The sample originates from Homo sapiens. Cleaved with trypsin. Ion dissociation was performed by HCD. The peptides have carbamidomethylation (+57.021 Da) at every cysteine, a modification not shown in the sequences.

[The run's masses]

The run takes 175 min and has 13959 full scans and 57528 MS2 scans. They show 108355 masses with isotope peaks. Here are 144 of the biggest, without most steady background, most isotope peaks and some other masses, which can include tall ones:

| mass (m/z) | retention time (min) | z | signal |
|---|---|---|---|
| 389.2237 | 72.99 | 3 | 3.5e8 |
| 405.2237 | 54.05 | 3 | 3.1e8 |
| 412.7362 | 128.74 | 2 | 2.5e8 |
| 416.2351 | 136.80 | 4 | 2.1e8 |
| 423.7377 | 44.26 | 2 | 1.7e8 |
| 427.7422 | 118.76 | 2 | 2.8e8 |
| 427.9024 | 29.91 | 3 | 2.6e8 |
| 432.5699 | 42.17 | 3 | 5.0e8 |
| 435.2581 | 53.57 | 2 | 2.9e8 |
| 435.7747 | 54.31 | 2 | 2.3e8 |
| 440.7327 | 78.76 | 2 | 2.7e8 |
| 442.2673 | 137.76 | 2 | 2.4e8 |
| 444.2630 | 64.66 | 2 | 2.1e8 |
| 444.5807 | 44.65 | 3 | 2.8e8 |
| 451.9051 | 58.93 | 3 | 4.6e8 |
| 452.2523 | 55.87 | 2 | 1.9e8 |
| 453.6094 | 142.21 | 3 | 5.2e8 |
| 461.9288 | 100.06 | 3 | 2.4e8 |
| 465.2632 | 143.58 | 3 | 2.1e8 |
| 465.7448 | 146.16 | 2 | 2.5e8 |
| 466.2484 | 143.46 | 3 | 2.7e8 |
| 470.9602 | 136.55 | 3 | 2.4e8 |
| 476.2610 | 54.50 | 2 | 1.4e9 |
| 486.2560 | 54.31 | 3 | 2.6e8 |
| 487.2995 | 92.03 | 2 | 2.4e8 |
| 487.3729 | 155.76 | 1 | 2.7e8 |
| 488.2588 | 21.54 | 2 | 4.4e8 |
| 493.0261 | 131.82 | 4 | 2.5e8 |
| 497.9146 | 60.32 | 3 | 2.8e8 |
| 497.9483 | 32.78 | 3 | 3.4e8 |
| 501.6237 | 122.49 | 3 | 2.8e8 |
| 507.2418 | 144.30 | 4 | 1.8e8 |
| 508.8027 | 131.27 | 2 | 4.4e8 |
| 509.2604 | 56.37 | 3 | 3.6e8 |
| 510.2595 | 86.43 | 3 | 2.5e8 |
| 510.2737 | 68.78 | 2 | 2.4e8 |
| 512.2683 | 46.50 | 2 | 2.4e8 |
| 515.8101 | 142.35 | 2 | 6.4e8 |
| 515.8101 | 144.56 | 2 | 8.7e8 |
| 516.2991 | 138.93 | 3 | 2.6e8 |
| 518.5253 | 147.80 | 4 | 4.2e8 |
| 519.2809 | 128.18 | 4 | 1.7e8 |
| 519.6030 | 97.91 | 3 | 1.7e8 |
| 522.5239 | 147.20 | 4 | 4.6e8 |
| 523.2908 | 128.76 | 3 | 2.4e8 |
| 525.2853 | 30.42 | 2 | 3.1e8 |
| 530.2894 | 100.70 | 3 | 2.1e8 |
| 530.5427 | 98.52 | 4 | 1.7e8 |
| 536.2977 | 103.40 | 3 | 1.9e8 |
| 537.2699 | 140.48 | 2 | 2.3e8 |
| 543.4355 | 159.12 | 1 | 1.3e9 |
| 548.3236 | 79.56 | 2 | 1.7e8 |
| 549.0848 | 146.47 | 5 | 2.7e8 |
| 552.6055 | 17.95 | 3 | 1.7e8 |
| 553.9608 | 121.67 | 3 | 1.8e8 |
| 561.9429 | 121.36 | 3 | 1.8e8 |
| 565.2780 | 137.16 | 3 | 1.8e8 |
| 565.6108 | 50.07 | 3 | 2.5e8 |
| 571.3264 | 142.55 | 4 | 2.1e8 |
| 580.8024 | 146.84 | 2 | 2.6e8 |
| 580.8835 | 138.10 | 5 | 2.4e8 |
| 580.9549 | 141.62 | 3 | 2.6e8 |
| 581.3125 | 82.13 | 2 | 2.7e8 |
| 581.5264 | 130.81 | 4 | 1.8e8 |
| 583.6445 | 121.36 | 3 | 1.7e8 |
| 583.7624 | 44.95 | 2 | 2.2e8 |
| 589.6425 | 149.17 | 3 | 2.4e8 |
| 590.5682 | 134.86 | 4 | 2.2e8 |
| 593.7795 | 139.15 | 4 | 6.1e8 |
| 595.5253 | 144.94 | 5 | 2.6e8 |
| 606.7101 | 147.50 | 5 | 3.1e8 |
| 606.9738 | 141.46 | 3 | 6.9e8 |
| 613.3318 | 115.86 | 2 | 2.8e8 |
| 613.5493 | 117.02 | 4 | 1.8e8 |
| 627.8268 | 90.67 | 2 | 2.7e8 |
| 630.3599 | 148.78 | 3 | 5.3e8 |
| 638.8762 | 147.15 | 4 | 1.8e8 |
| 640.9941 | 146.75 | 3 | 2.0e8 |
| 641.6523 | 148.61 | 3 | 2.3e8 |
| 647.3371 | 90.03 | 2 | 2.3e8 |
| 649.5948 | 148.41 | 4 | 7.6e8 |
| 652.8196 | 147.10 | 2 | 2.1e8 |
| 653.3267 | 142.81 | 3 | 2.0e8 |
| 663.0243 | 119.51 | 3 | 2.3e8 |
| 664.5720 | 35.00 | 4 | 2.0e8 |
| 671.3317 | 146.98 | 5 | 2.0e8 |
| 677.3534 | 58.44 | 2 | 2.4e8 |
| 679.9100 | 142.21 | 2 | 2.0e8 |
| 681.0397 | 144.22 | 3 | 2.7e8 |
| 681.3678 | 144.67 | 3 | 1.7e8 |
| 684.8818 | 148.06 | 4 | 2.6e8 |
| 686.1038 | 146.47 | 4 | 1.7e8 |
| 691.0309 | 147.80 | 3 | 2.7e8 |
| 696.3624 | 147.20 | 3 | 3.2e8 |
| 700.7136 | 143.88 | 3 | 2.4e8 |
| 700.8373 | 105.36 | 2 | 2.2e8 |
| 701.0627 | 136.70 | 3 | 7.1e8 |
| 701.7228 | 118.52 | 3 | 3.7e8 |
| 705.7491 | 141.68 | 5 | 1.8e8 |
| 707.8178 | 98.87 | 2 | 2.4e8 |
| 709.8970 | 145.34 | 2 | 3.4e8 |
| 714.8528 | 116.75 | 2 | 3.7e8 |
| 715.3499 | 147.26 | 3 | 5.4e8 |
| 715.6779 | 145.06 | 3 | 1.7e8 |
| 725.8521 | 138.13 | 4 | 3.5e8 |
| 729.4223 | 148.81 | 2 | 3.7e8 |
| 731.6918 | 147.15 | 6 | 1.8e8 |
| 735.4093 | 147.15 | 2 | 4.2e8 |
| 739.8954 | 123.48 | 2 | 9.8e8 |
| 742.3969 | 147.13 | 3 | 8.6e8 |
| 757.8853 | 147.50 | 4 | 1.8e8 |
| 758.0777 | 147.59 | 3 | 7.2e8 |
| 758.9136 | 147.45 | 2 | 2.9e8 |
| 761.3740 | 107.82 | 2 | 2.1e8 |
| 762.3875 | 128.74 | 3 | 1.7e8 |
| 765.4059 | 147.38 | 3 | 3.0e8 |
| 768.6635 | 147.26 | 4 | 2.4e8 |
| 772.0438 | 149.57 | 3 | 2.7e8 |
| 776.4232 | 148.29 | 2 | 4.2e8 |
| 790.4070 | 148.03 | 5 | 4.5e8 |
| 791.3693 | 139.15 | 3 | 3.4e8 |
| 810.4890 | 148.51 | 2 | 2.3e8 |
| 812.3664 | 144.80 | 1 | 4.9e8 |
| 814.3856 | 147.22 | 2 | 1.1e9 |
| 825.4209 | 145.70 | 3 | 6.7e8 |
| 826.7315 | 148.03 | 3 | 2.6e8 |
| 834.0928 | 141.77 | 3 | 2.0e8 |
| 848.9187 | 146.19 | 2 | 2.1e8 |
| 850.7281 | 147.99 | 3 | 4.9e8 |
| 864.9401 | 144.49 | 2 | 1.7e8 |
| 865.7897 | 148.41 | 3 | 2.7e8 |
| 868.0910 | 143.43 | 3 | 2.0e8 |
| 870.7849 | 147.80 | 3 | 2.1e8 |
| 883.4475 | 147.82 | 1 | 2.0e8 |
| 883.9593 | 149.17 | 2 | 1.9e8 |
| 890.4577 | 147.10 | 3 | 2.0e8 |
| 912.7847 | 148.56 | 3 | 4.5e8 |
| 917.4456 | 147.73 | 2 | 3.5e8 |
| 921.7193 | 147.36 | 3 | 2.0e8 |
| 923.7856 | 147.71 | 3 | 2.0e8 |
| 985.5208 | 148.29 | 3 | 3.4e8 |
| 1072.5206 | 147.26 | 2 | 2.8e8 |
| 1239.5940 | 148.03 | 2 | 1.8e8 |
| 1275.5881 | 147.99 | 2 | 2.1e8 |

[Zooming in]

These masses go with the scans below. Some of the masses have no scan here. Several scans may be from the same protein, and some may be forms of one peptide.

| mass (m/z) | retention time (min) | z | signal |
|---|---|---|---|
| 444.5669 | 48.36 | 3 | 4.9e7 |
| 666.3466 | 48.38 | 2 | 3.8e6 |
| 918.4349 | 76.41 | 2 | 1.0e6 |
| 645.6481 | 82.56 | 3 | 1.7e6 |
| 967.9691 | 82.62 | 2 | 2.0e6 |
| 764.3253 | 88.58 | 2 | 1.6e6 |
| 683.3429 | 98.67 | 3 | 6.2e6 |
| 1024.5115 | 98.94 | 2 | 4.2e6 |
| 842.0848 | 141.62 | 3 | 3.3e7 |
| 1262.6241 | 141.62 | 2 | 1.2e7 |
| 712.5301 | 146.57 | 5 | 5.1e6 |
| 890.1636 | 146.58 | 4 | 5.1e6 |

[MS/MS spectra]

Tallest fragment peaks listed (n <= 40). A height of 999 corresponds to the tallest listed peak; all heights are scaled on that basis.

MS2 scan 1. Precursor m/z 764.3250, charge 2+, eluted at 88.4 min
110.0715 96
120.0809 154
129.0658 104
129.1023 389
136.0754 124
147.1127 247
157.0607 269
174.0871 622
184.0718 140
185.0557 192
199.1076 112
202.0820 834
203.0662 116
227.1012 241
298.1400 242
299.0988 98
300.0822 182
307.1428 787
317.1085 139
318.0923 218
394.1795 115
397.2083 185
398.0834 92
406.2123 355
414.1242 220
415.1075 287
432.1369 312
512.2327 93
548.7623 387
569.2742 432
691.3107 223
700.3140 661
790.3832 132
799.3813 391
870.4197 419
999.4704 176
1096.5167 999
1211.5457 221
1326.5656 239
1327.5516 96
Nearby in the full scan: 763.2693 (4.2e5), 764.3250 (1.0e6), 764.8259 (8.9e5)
Candidate: NSDDPEAVMYVCK, confident
Source protein: 2-oxoglutarate dehydrogenase complex component E1 (OGDH, Q02218)
Labelled peaks: 1096.5167 is y9, 202.0820 is b2, 307.1428 is y2, 700.3140 is y5, 174.0871 is a2, 569.2742 is y4, 870.4197 is y7, 799.3813 is y6, 129.1023 is y1-H2O, 548.7623 is y9++, 406.2123 is y3, 432.1369 is b4, 415.1075 is b4-NH3, 147.1127 is y1, 298.1400 is internal PEA, 227.1012 is internal PE, 1326.5656 is y11, 691.3107 is internal PEAVMY, 1211.5457 is y10, 414.1242 is b4-H2O, 318.0923 is internal SDD, 185.0557 is b2-NH3, 397.2083 is internal PEAV, 300.0822 is b3-NH3, 999.4704 is y8, 184.0718 is b2-H2O, 317.1085 is b3, 136.0754 is immonium Y, 203.0662 is internal SD, 394.1795 is internal VMY, 199.1076 is internal PE-CO, 299.0988 is b3-H2O

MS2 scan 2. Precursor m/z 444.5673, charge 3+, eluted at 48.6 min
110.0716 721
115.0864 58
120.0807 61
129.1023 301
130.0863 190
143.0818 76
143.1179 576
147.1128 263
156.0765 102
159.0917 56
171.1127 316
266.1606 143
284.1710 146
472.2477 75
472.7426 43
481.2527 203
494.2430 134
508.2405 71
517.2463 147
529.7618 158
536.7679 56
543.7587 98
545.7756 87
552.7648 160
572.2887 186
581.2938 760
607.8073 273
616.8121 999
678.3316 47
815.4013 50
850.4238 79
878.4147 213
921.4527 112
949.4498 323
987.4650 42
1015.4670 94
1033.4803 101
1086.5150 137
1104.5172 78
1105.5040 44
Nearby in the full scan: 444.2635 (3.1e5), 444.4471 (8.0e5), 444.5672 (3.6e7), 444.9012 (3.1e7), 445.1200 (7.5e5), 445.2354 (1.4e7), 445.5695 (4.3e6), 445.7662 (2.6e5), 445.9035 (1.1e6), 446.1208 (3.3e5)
Candidate: VAAEWRSTFHK, confident
Source protein: 2-oxoglutarate dehydrogenase complex component E1 (OGDH, Q02218)
Labelled peaks: 616.8121 is y10++, 581.2938 is y9++, 110.0716 is immonium H, 143.1179 is a2, 171.1127 is b2, 129.1023 is y1-H2O, 607.8073 is y10-H2O++, 147.1128 is y1, 481.2527 is y7++, 130.0863 is y1-NH3, 572.2887 is y9-H2O++, 284.1710 is y2, 266.1606 is y2-H2O, 545.7756 is y8++, 143.0818 is internal AA, 472.2477 is y7-H2O++, 120.0807 is immonium F, 115.0864 is internal AA-CO, 159.0917 is immonium W, 536.7679 is y8-H2O++, 472.7426 is y7-NH3++

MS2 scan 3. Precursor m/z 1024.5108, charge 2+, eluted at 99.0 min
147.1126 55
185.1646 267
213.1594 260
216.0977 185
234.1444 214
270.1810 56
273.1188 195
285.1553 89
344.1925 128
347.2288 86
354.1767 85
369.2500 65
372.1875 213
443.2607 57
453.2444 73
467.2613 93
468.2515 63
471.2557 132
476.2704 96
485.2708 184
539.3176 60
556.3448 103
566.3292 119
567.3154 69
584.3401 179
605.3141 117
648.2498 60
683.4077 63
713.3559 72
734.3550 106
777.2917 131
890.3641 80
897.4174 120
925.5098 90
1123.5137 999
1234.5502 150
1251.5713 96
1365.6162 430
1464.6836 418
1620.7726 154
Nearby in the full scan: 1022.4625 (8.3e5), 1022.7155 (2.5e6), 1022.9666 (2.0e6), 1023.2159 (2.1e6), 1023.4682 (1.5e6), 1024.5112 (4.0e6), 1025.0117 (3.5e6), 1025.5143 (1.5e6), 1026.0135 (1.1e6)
Candidate: LVSQGVVNQPEYEEEISK, confident
Source protein: 2-oxoglutarate dehydrogenase complex component E1 (OGDH, Q02218)
Labelled peaks: 1123.5137 is y9, 1365.6162 is y11, 1464.6836 is y12, 185.1646 is a2, 213.1594 is b2, 234.1444 is y2, 372.1875 is internal VSQG, 273.1188 is internal SQG, 216.0977 is internal SQ, 485.2708 is b5, 584.3401 is b6, 1620.7726 is y14, 1234.5502 is y10-NH3, 777.2917 is internal PEYEEE, 897.4174 is y7, 566.3292 is b6-H2O, 605.3141 is y5, 734.3550 is y6, 556.3448 is a6, 476.2704 is y4, 1251.5713 is y10, 467.2613 is b5-H2O, 925.5098 is b9, 285.1553 is internal QGV, 347.2288 is y3, 567.3154 is b6-NH3, 683.4077 is b7, 648.2498 is internal PEYEE, 147.1126 is y1

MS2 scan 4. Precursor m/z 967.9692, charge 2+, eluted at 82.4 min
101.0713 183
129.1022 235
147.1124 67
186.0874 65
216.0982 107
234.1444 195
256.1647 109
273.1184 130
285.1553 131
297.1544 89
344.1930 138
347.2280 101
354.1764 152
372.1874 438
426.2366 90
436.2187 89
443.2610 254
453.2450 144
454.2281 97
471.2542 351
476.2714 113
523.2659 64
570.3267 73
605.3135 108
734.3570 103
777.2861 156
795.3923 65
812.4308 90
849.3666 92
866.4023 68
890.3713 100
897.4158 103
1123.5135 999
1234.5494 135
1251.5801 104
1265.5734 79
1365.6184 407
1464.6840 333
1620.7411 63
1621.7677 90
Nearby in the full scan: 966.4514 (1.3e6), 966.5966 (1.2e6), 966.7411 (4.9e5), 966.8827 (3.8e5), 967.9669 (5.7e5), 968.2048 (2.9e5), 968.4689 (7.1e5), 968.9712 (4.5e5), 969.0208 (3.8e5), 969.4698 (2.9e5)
Compared with scan 3, this peptide measures about 113.08 Da lighter. Shared peaks include scan 3's y4, y5, y6, y7, y9, y10, y11 and y12. Shifted by that mass: scan 3's b5 to 372.1874 (b4 here), b6 to 471.2542 (b5 here), b7 to 570.3267 (b6 here), b9 to 812.4308 (b8 here).
Candidate: VSQGVVNQPEYEEEISK, confident
Source protein: 2-oxoglutarate dehydrogenase complex component E1 (OGDH, Q02218)
Labelled peaks: 1123.5135 is y9, 372.1874 is b4, 1365.6184 is y11, 471.2542 is b5, 1464.6840 is y12, 443.2610 is a5, 129.1022 is y1-H2O, 234.1444 is y2, 101.0713 is immonium Q, 354.1764 is b4-H2O, 453.2450 is b5-H2O, 344.1930 is a4, 1234.5494 is y10-NH3, 285.1553 is internal QGV, 273.1184 is internal SQG, 476.2714 is y4, 256.1647 is internal GVV, 605.3135 is y5, 216.0982 is internal SQ, 1251.5801 is y10, 897.4158 is y7, 734.3570 is y6, 347.2280 is y3, 454.2281 is b5-NH3, 812.4308 is b8, 297.1544 is b3-H2O, 570.3267 is b6, 866.4023 is y15-NH3++, 147.1124 is y1, 795.3923 is b8-NH3, 186.0874 is internal QG

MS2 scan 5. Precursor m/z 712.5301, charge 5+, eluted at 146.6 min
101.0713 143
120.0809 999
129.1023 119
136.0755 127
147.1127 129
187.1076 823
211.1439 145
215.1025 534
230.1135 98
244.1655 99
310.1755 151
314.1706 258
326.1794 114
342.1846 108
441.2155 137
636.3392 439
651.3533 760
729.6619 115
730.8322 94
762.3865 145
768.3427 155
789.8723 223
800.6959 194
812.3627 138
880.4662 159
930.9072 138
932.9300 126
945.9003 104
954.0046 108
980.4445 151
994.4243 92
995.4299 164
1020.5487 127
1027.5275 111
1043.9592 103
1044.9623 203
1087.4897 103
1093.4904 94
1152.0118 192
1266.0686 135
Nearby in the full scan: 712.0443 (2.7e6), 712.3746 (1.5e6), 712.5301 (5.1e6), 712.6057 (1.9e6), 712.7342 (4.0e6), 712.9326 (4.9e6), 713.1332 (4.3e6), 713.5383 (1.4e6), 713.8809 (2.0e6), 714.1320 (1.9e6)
Candidate: DVVVDLVCYRRN(+0.98)GHNEMDEPMFTQPLMYK as its M+1 isotope, likely; alternatively DVVVDLVCYRRNGHN(+0.98)EMDEPMFTQPLMYK as its M+1 isotope, unlikely
Source protein: 2-oxoglutarate dehydrogenase complex component E1 (OGDH, Q02218)
Labelled peaks, taking the likeliest candidate: 120.0809 is immonium F, 187.1076 is a2, 651.3533 is y5, 215.1025 is b2, 314.1706 is b3, 800.6959 is b20+++, 1152.0118 is b19++, 880.4662 is y7, 768.3427 is b19+++, 310.1755 is y2, 211.1439 is internal PL, 762.3865 is y6-NH3, 101.0713 is immonium Q, 441.2155 is y3, 1266.0686 is b21++, 147.1127 is y1, 136.0755 is immonium Y, 129.1023 is y1-H2O, 326.1794 is y5++, 1027.5275 is y8, 342.1846 is internal PLM, 1087.4897 is b18++, 230.1135 is internal TQ

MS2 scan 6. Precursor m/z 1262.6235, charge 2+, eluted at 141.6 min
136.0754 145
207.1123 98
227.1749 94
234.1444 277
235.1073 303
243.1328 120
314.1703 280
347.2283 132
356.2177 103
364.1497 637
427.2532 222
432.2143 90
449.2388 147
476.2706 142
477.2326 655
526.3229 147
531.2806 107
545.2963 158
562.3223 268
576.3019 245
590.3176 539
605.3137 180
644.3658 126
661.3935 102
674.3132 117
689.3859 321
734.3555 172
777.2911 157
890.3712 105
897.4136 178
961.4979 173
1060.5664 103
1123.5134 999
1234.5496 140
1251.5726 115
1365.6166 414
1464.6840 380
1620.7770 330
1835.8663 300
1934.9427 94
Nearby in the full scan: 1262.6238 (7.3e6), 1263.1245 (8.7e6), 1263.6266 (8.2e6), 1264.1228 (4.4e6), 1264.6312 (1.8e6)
Relative to scan 3, the neutral mass is about 476.23 Da heavier. The peaks in common include that scan's y5, y6, y7, y9, y10, y11, y12 and y14. Shifted by that mass: scan 3's b2 to 689.3859 (b6 here), b5 to 961.4979 (b9 here), b6 to 1060.5664 (b10 here).
Candidate: YAELLVSQGVVNQPEYEEEISK, confident
Source protein: 2-oxoglutarate dehydrogenase complex component E1 (OGDH, Q02218)
Labelled peaks: 1123.5134 is y9, 477.2326 is b4, 364.1497 is b3, 590.3176 is b5, 1365.6166 is y11, 1464.6840 is y12, 1620.7770 is y14, 689.3859 is b6, 235.1073 is b2, 1835.8663 is y16, 314.1703 is internal AEL, 234.1444 is y2, 562.3223 is a5, 427.2532 is internal AELL, 605.3137 is y5, 897.4136 is y7, 961.4979 is b9, 734.3555 is y6, 777.2911 is internal PEYEEE, 449.2388 is a4, 136.0754 is immonium Y, 476.2706 is y4, 1234.5496 is y10-NH3, 347.2283 is y3, 243.1328 is internal EL, 1251.5726 is y10, 1060.5664 is b10, 356.2177 is internal ELL, 661.3935 is a6, 207.1123 is a2, 1934.9427 is y17, 227.1749 is internal LL

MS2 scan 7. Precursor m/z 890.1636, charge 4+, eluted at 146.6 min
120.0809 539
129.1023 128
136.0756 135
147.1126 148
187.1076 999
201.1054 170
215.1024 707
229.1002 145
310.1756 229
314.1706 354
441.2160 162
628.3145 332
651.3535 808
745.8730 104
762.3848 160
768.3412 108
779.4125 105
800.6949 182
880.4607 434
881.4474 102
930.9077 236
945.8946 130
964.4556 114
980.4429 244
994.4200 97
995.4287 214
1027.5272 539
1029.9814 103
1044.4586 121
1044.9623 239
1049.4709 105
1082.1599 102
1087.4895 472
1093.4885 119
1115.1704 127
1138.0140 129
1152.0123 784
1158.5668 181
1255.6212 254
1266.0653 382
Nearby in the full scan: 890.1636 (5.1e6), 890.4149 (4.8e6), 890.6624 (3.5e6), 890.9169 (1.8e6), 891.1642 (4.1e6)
Candidate: DVVVDLVCYRRN(+0.98)GHNEMDEPMFTQPLMYK, likely
Source protein: 2-oxoglutarate dehydrogenase complex component E1 (OGDH, Q02218), if the peptide is right
Labelled peaks: 187.1076 is a2, 651.3535 is y5, 1152.0123 is b19++, 215.1024 is b2, 1027.5272 is y8, 120.0809 is immonium F, 1087.4895 is b18++, 880.4607 is y7, 1266.0653 is b21++, 314.1706 is b3, 628.3145 is y10++, 1255.6212 is y10, 310.1756 is y2, 800.6949 is b20+++, 1158.5668 is y9, 201.1054 is internal PM-CO, 441.2160 is y3, 762.3848 is y6-NH3, 147.1126 is y1, 229.1002 is internal PM, 136.0756 is immonium Y, 129.1023 is y1-H2O, 964.4556 is b16++, 768.3412 is b19+++, 779.4125 is y6, 745.8730 is b12++, 1029.9814 is b17++, 1082.1599 is y26+++

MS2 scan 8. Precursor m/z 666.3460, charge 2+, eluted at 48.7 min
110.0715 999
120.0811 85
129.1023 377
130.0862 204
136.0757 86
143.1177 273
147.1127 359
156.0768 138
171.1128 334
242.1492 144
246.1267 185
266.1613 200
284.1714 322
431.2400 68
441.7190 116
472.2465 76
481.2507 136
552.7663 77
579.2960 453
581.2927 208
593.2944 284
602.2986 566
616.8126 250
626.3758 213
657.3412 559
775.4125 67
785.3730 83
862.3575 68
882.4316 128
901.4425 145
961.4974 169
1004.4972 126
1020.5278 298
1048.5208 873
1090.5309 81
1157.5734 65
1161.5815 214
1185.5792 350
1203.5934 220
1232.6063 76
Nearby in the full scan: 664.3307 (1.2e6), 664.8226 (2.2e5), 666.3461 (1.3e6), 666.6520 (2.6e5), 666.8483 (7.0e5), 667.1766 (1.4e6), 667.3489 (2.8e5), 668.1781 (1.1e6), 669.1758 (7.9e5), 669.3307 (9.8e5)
Same neutral mass as scan 2, at another charge and at about the same time. The peaks in common include that scan's b2, y1, y2, y7++, y9++ and y10++.
Candidate: VAAEWRSTFHK, confident
Source protein: 2-oxoglutarate dehydrogenase complex component E1 (OGDH, Q02218)
Labelled peaks: 110.0715 is immonium H, 1048.5208 is b9, 602.2986 is y5-NH3, 657.3412 is precursor-H2O++, 129.1023 is y1-H2O, 147.1127 is y1, 1185.5792 is b10, 171.1128 is b2, 284.1714 is y2, 1020.5278 is a9, 593.2944 is b10++, 143.1177 is a2, 616.8126 is y10++, 1161.5815 is y9, 581.2927 is y9++, 130.0862 is y1-NH3, 266.1613 is y2-H2O, 961.4974 is y7, 901.4425 is b8, 242.1492 is b3, 481.2507 is y7++, 120.0811 is immonium F, 1090.5309 is y8, 472.2465 is y7-H2O++, 1232.6063 is y10, 431.2400 is y3, 775.4125 is y6

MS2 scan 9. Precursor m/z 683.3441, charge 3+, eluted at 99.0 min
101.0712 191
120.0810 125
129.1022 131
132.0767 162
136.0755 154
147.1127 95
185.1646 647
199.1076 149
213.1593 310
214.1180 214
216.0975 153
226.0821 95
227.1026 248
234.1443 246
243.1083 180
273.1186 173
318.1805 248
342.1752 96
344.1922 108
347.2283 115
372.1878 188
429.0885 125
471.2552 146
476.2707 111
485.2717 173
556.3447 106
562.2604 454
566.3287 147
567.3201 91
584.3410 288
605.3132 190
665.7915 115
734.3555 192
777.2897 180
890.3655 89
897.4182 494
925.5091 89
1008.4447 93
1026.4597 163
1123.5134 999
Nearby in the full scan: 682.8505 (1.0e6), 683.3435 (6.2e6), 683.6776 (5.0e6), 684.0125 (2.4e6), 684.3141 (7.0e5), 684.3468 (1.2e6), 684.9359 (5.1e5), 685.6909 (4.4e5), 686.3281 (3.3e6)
Same neutral mass as scan 3, in a different charge state and at about the same time. The peaks in common include that scan's y1, y2, y3, y4, y5, y6, y7 and y9.
Candidate: LVSQGVVNQPEYEEEISK, confident
Source protein: 2-oxoglutarate dehydrogenase complex component E1 (OGDH, Q02218)
Labelled peaks: 1123.5134 is y9, 185.1646 is a2, 897.4182 is y7, 562.2604 is y9++, 213.1593 is b2, 584.3410 is b6, 227.1026 is internal PE, 234.1443 is y2, 214.1180 is internal VN, 734.3555 is y6, 101.0712 is immonium Q, 605.3132 is y5, 372.1878 is internal VSQG, 777.2897 is internal PEYEEE, 243.1083 is internal NQ, 485.2717 is b5, 273.1186 is internal SQG, 1026.4597 is y8, 136.0755 is immonium Y, 216.0975 is internal SQ, 199.1076 is internal PE-CO, 566.3287 is b6-H2O, 129.1022 is y1-H2O, 347.2283 is y3, 476.2707 is y4, 556.3447 is a6, 342.1752 is internal VNQ, 147.1127 is y1, 1008.4447 is y8-H2O, 925.5091 is b9

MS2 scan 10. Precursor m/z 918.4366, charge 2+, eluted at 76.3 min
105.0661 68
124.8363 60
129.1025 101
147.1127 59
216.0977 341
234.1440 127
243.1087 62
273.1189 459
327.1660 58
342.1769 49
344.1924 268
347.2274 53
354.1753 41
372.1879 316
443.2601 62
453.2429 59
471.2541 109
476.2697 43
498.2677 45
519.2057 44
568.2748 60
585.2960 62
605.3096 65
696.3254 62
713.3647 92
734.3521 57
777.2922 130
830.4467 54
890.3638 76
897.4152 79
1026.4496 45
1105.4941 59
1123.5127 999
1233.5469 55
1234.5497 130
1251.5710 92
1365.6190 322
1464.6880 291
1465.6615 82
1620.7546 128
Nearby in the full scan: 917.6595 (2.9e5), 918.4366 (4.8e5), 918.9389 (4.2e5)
Compared with scan 4, the neutral mass is about 99.07 Da lighter. Recurring here: scan 4's y4, y5, y6, y7, y9, y10, y11 and y12. Shifted by that mass: scan 4's b4 to 273.1189 (b3 here), b5 to 372.1879 (b4 here), b6 to 471.2541 (b5 here), b8 to 713.3647 (b7 here).
Candidate: SQGVVNQPEYEEEISK, confident
Source protein: 2-oxoglutarate dehydrogenase complex component E1 (OGDH, Q02218)
Labelled peaks: 1123.5127 is y9, 273.1189 is b3, 216.0977 is b2, 1365.6190 is y11, 372.1879 is b4, 1464.6880 is y12, 344.1924 is a4, 777.2922 is internal PEYEEE, 1234.5497 is y10-NH3, 1620.7546 is y14, 234.1440 is y2, 471.2541 is b5, 129.1025 is y1-H2O, 713.3647 is b7, 1251.5710 is y10, 897.4152 is y7, 605.3096 is y5, 443.2601 is a5, 585.2960 is b6, 243.1087 is internal NQ, 696.3254 is b7-NH3, 568.2748 is b6-NH3, 1105.4941 is y9-H2O, 453.2429 is b5-H2O, 147.1127 is y1, 734.3521 is y6, 1233.5469 is y10-H2O, 347.2274 is y3, 342.1769 is internal VNQ, 1026.4496 is y8, 519.2057 is internal PEYE, 476.2697 is y4, 354.1753 is b4-H2O

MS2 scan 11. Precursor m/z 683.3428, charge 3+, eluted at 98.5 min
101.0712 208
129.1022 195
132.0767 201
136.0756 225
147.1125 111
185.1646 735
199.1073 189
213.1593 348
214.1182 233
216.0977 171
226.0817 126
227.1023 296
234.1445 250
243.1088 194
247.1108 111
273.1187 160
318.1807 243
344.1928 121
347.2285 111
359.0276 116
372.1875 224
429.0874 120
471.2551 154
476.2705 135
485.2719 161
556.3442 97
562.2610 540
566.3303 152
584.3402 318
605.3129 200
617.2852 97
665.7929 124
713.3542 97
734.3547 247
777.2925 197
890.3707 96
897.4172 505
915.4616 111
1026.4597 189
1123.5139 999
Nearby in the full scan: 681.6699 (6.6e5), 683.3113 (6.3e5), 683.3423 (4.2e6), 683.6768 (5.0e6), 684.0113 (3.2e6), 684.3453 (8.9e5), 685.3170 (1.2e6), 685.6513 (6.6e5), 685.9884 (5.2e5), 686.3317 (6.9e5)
The same neutral mass as scan 3, at another charge and at about the same time. Shared peaks include scan 3's y1, y2, y3, y4, y5, y6, y7 and y9.
Candidate: LVSQGVVNQPEYEEEISK, confident
Source protein: 2-oxoglutarate dehydrogenase complex component E1 (OGDH, Q02218)
Labelled peaks: 1123.5139 is y9, 185.1646 is a2, 562.2610 is y9++, 897.4172 is y7, 213.1593 is b2, 584.3402 is b6, 227.1023 is internal PE, 234.1445 is y2, 734.3547 is y6, 214.1182 is internal VN, 136.0756 is immonium Y, 372.1875 is internal VSQG, 101.0712 is immonium Q, 605.3129 is y5, 777.2925 is internal PEYEEE, 129.1022 is y1-H2O, 243.1088 is internal NQ, 1026.4597 is y8, 199.1073 is internal PE-CO, 216.0977 is internal SQ, 485.2719 is b5, 273.1187 is internal SQG, 566.3303 is b6-H2O, 476.2705 is y4, 147.1125 is y1, 347.2285 is y3, 617.2852 is y10-H2O++, 556.3442 is a6

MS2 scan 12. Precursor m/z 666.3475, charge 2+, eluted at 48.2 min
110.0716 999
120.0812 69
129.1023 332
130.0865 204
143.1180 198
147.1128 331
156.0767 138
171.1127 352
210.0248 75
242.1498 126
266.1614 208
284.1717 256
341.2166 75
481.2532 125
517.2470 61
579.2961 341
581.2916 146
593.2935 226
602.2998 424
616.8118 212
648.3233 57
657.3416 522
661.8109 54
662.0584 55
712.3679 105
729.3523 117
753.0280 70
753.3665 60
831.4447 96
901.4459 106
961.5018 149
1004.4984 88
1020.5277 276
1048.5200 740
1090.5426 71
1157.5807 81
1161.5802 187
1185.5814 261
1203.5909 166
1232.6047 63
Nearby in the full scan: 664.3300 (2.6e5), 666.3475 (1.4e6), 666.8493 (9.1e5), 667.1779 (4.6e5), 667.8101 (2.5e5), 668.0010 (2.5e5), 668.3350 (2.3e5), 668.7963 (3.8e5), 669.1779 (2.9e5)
Same neutral mass as scan 2, at another charge and at about the same time. Shared peaks include scan 2's b2, y1, y2, y7++, y9++ and y10++.
Candidate: VAAEWRSTFHK, confident
Source protein: 2-oxoglutarate dehydrogenase complex component E1 (OGDH, Q02218)
Labelled peaks: 110.0716 is immonium H, 1048.5200 is b9, 657.3416 is precursor-H2O++, 171.1127 is b2, 129.1023 is y1-H2O, 147.1128 is y1, 1020.5277 is a9, 1185.5814 is b10, 284.1717 is y2, 593.2935 is b10++, 616.8118 is y10++, 266.1614 is y2-H2O, 130.0865 is y1-NH3, 143.1180 is a2, 1161.5802 is y9, 961.5018 is y7, 581.2916 is y9++, 242.1498 is b3, 481.2532 is y7++, 901.4459 is b8, 1157.5807 is a10, 1090.5426 is y8, 120.0812 is immonium F

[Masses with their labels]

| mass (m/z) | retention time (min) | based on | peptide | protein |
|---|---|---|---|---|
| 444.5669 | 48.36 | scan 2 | VAAEWRSTFHK | OGDH |
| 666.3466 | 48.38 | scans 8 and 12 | VAAEWRSTFHK | OGDH |
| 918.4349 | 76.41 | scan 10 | SQGVVNQPEYEEEISK | OGDH |
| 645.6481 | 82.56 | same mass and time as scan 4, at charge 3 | VSQGVVNQPEYEEEISK | OGDH |
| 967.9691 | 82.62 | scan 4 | VSQGVVNQPEYEEEISK | OGDH |
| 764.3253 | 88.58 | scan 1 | NSDDPEAVMYVCK | OGDH |
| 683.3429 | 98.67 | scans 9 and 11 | LVSQGVVNQPEYEEEISK | OGDH |
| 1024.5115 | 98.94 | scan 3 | LVSQGVVNQPEYEEEISK | OGDH |
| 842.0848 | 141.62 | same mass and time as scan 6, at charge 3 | YAELLVSQGVVNQPEYEEEISK | OGDH |
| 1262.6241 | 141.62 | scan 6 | YAELLVSQGVVNQPEYEEEISK | OGDH |
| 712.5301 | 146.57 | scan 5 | DVVVDLVCYRRN(+0.98)GHNEMDEPMFTQPLMYK as its M+1 isotope (uncertain) | OGDH |
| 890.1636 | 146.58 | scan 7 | DVVVDLVCYRRN(+0.98)GHNEMDEPMFTQPLMYK (uncertain) | OGDH, if the peptide is right |

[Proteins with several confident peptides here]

- Scans 1, 2, 3, 4, 5, 6, 8, 9, 10, 11 and 12: 7 peptides of 2-oxoglutarate dehydrogenase complex component E1 (OGDH, Q02218). These scans cover residues 476-528 and 540-561 of its 1023 residues. Scan 7 may belong here too.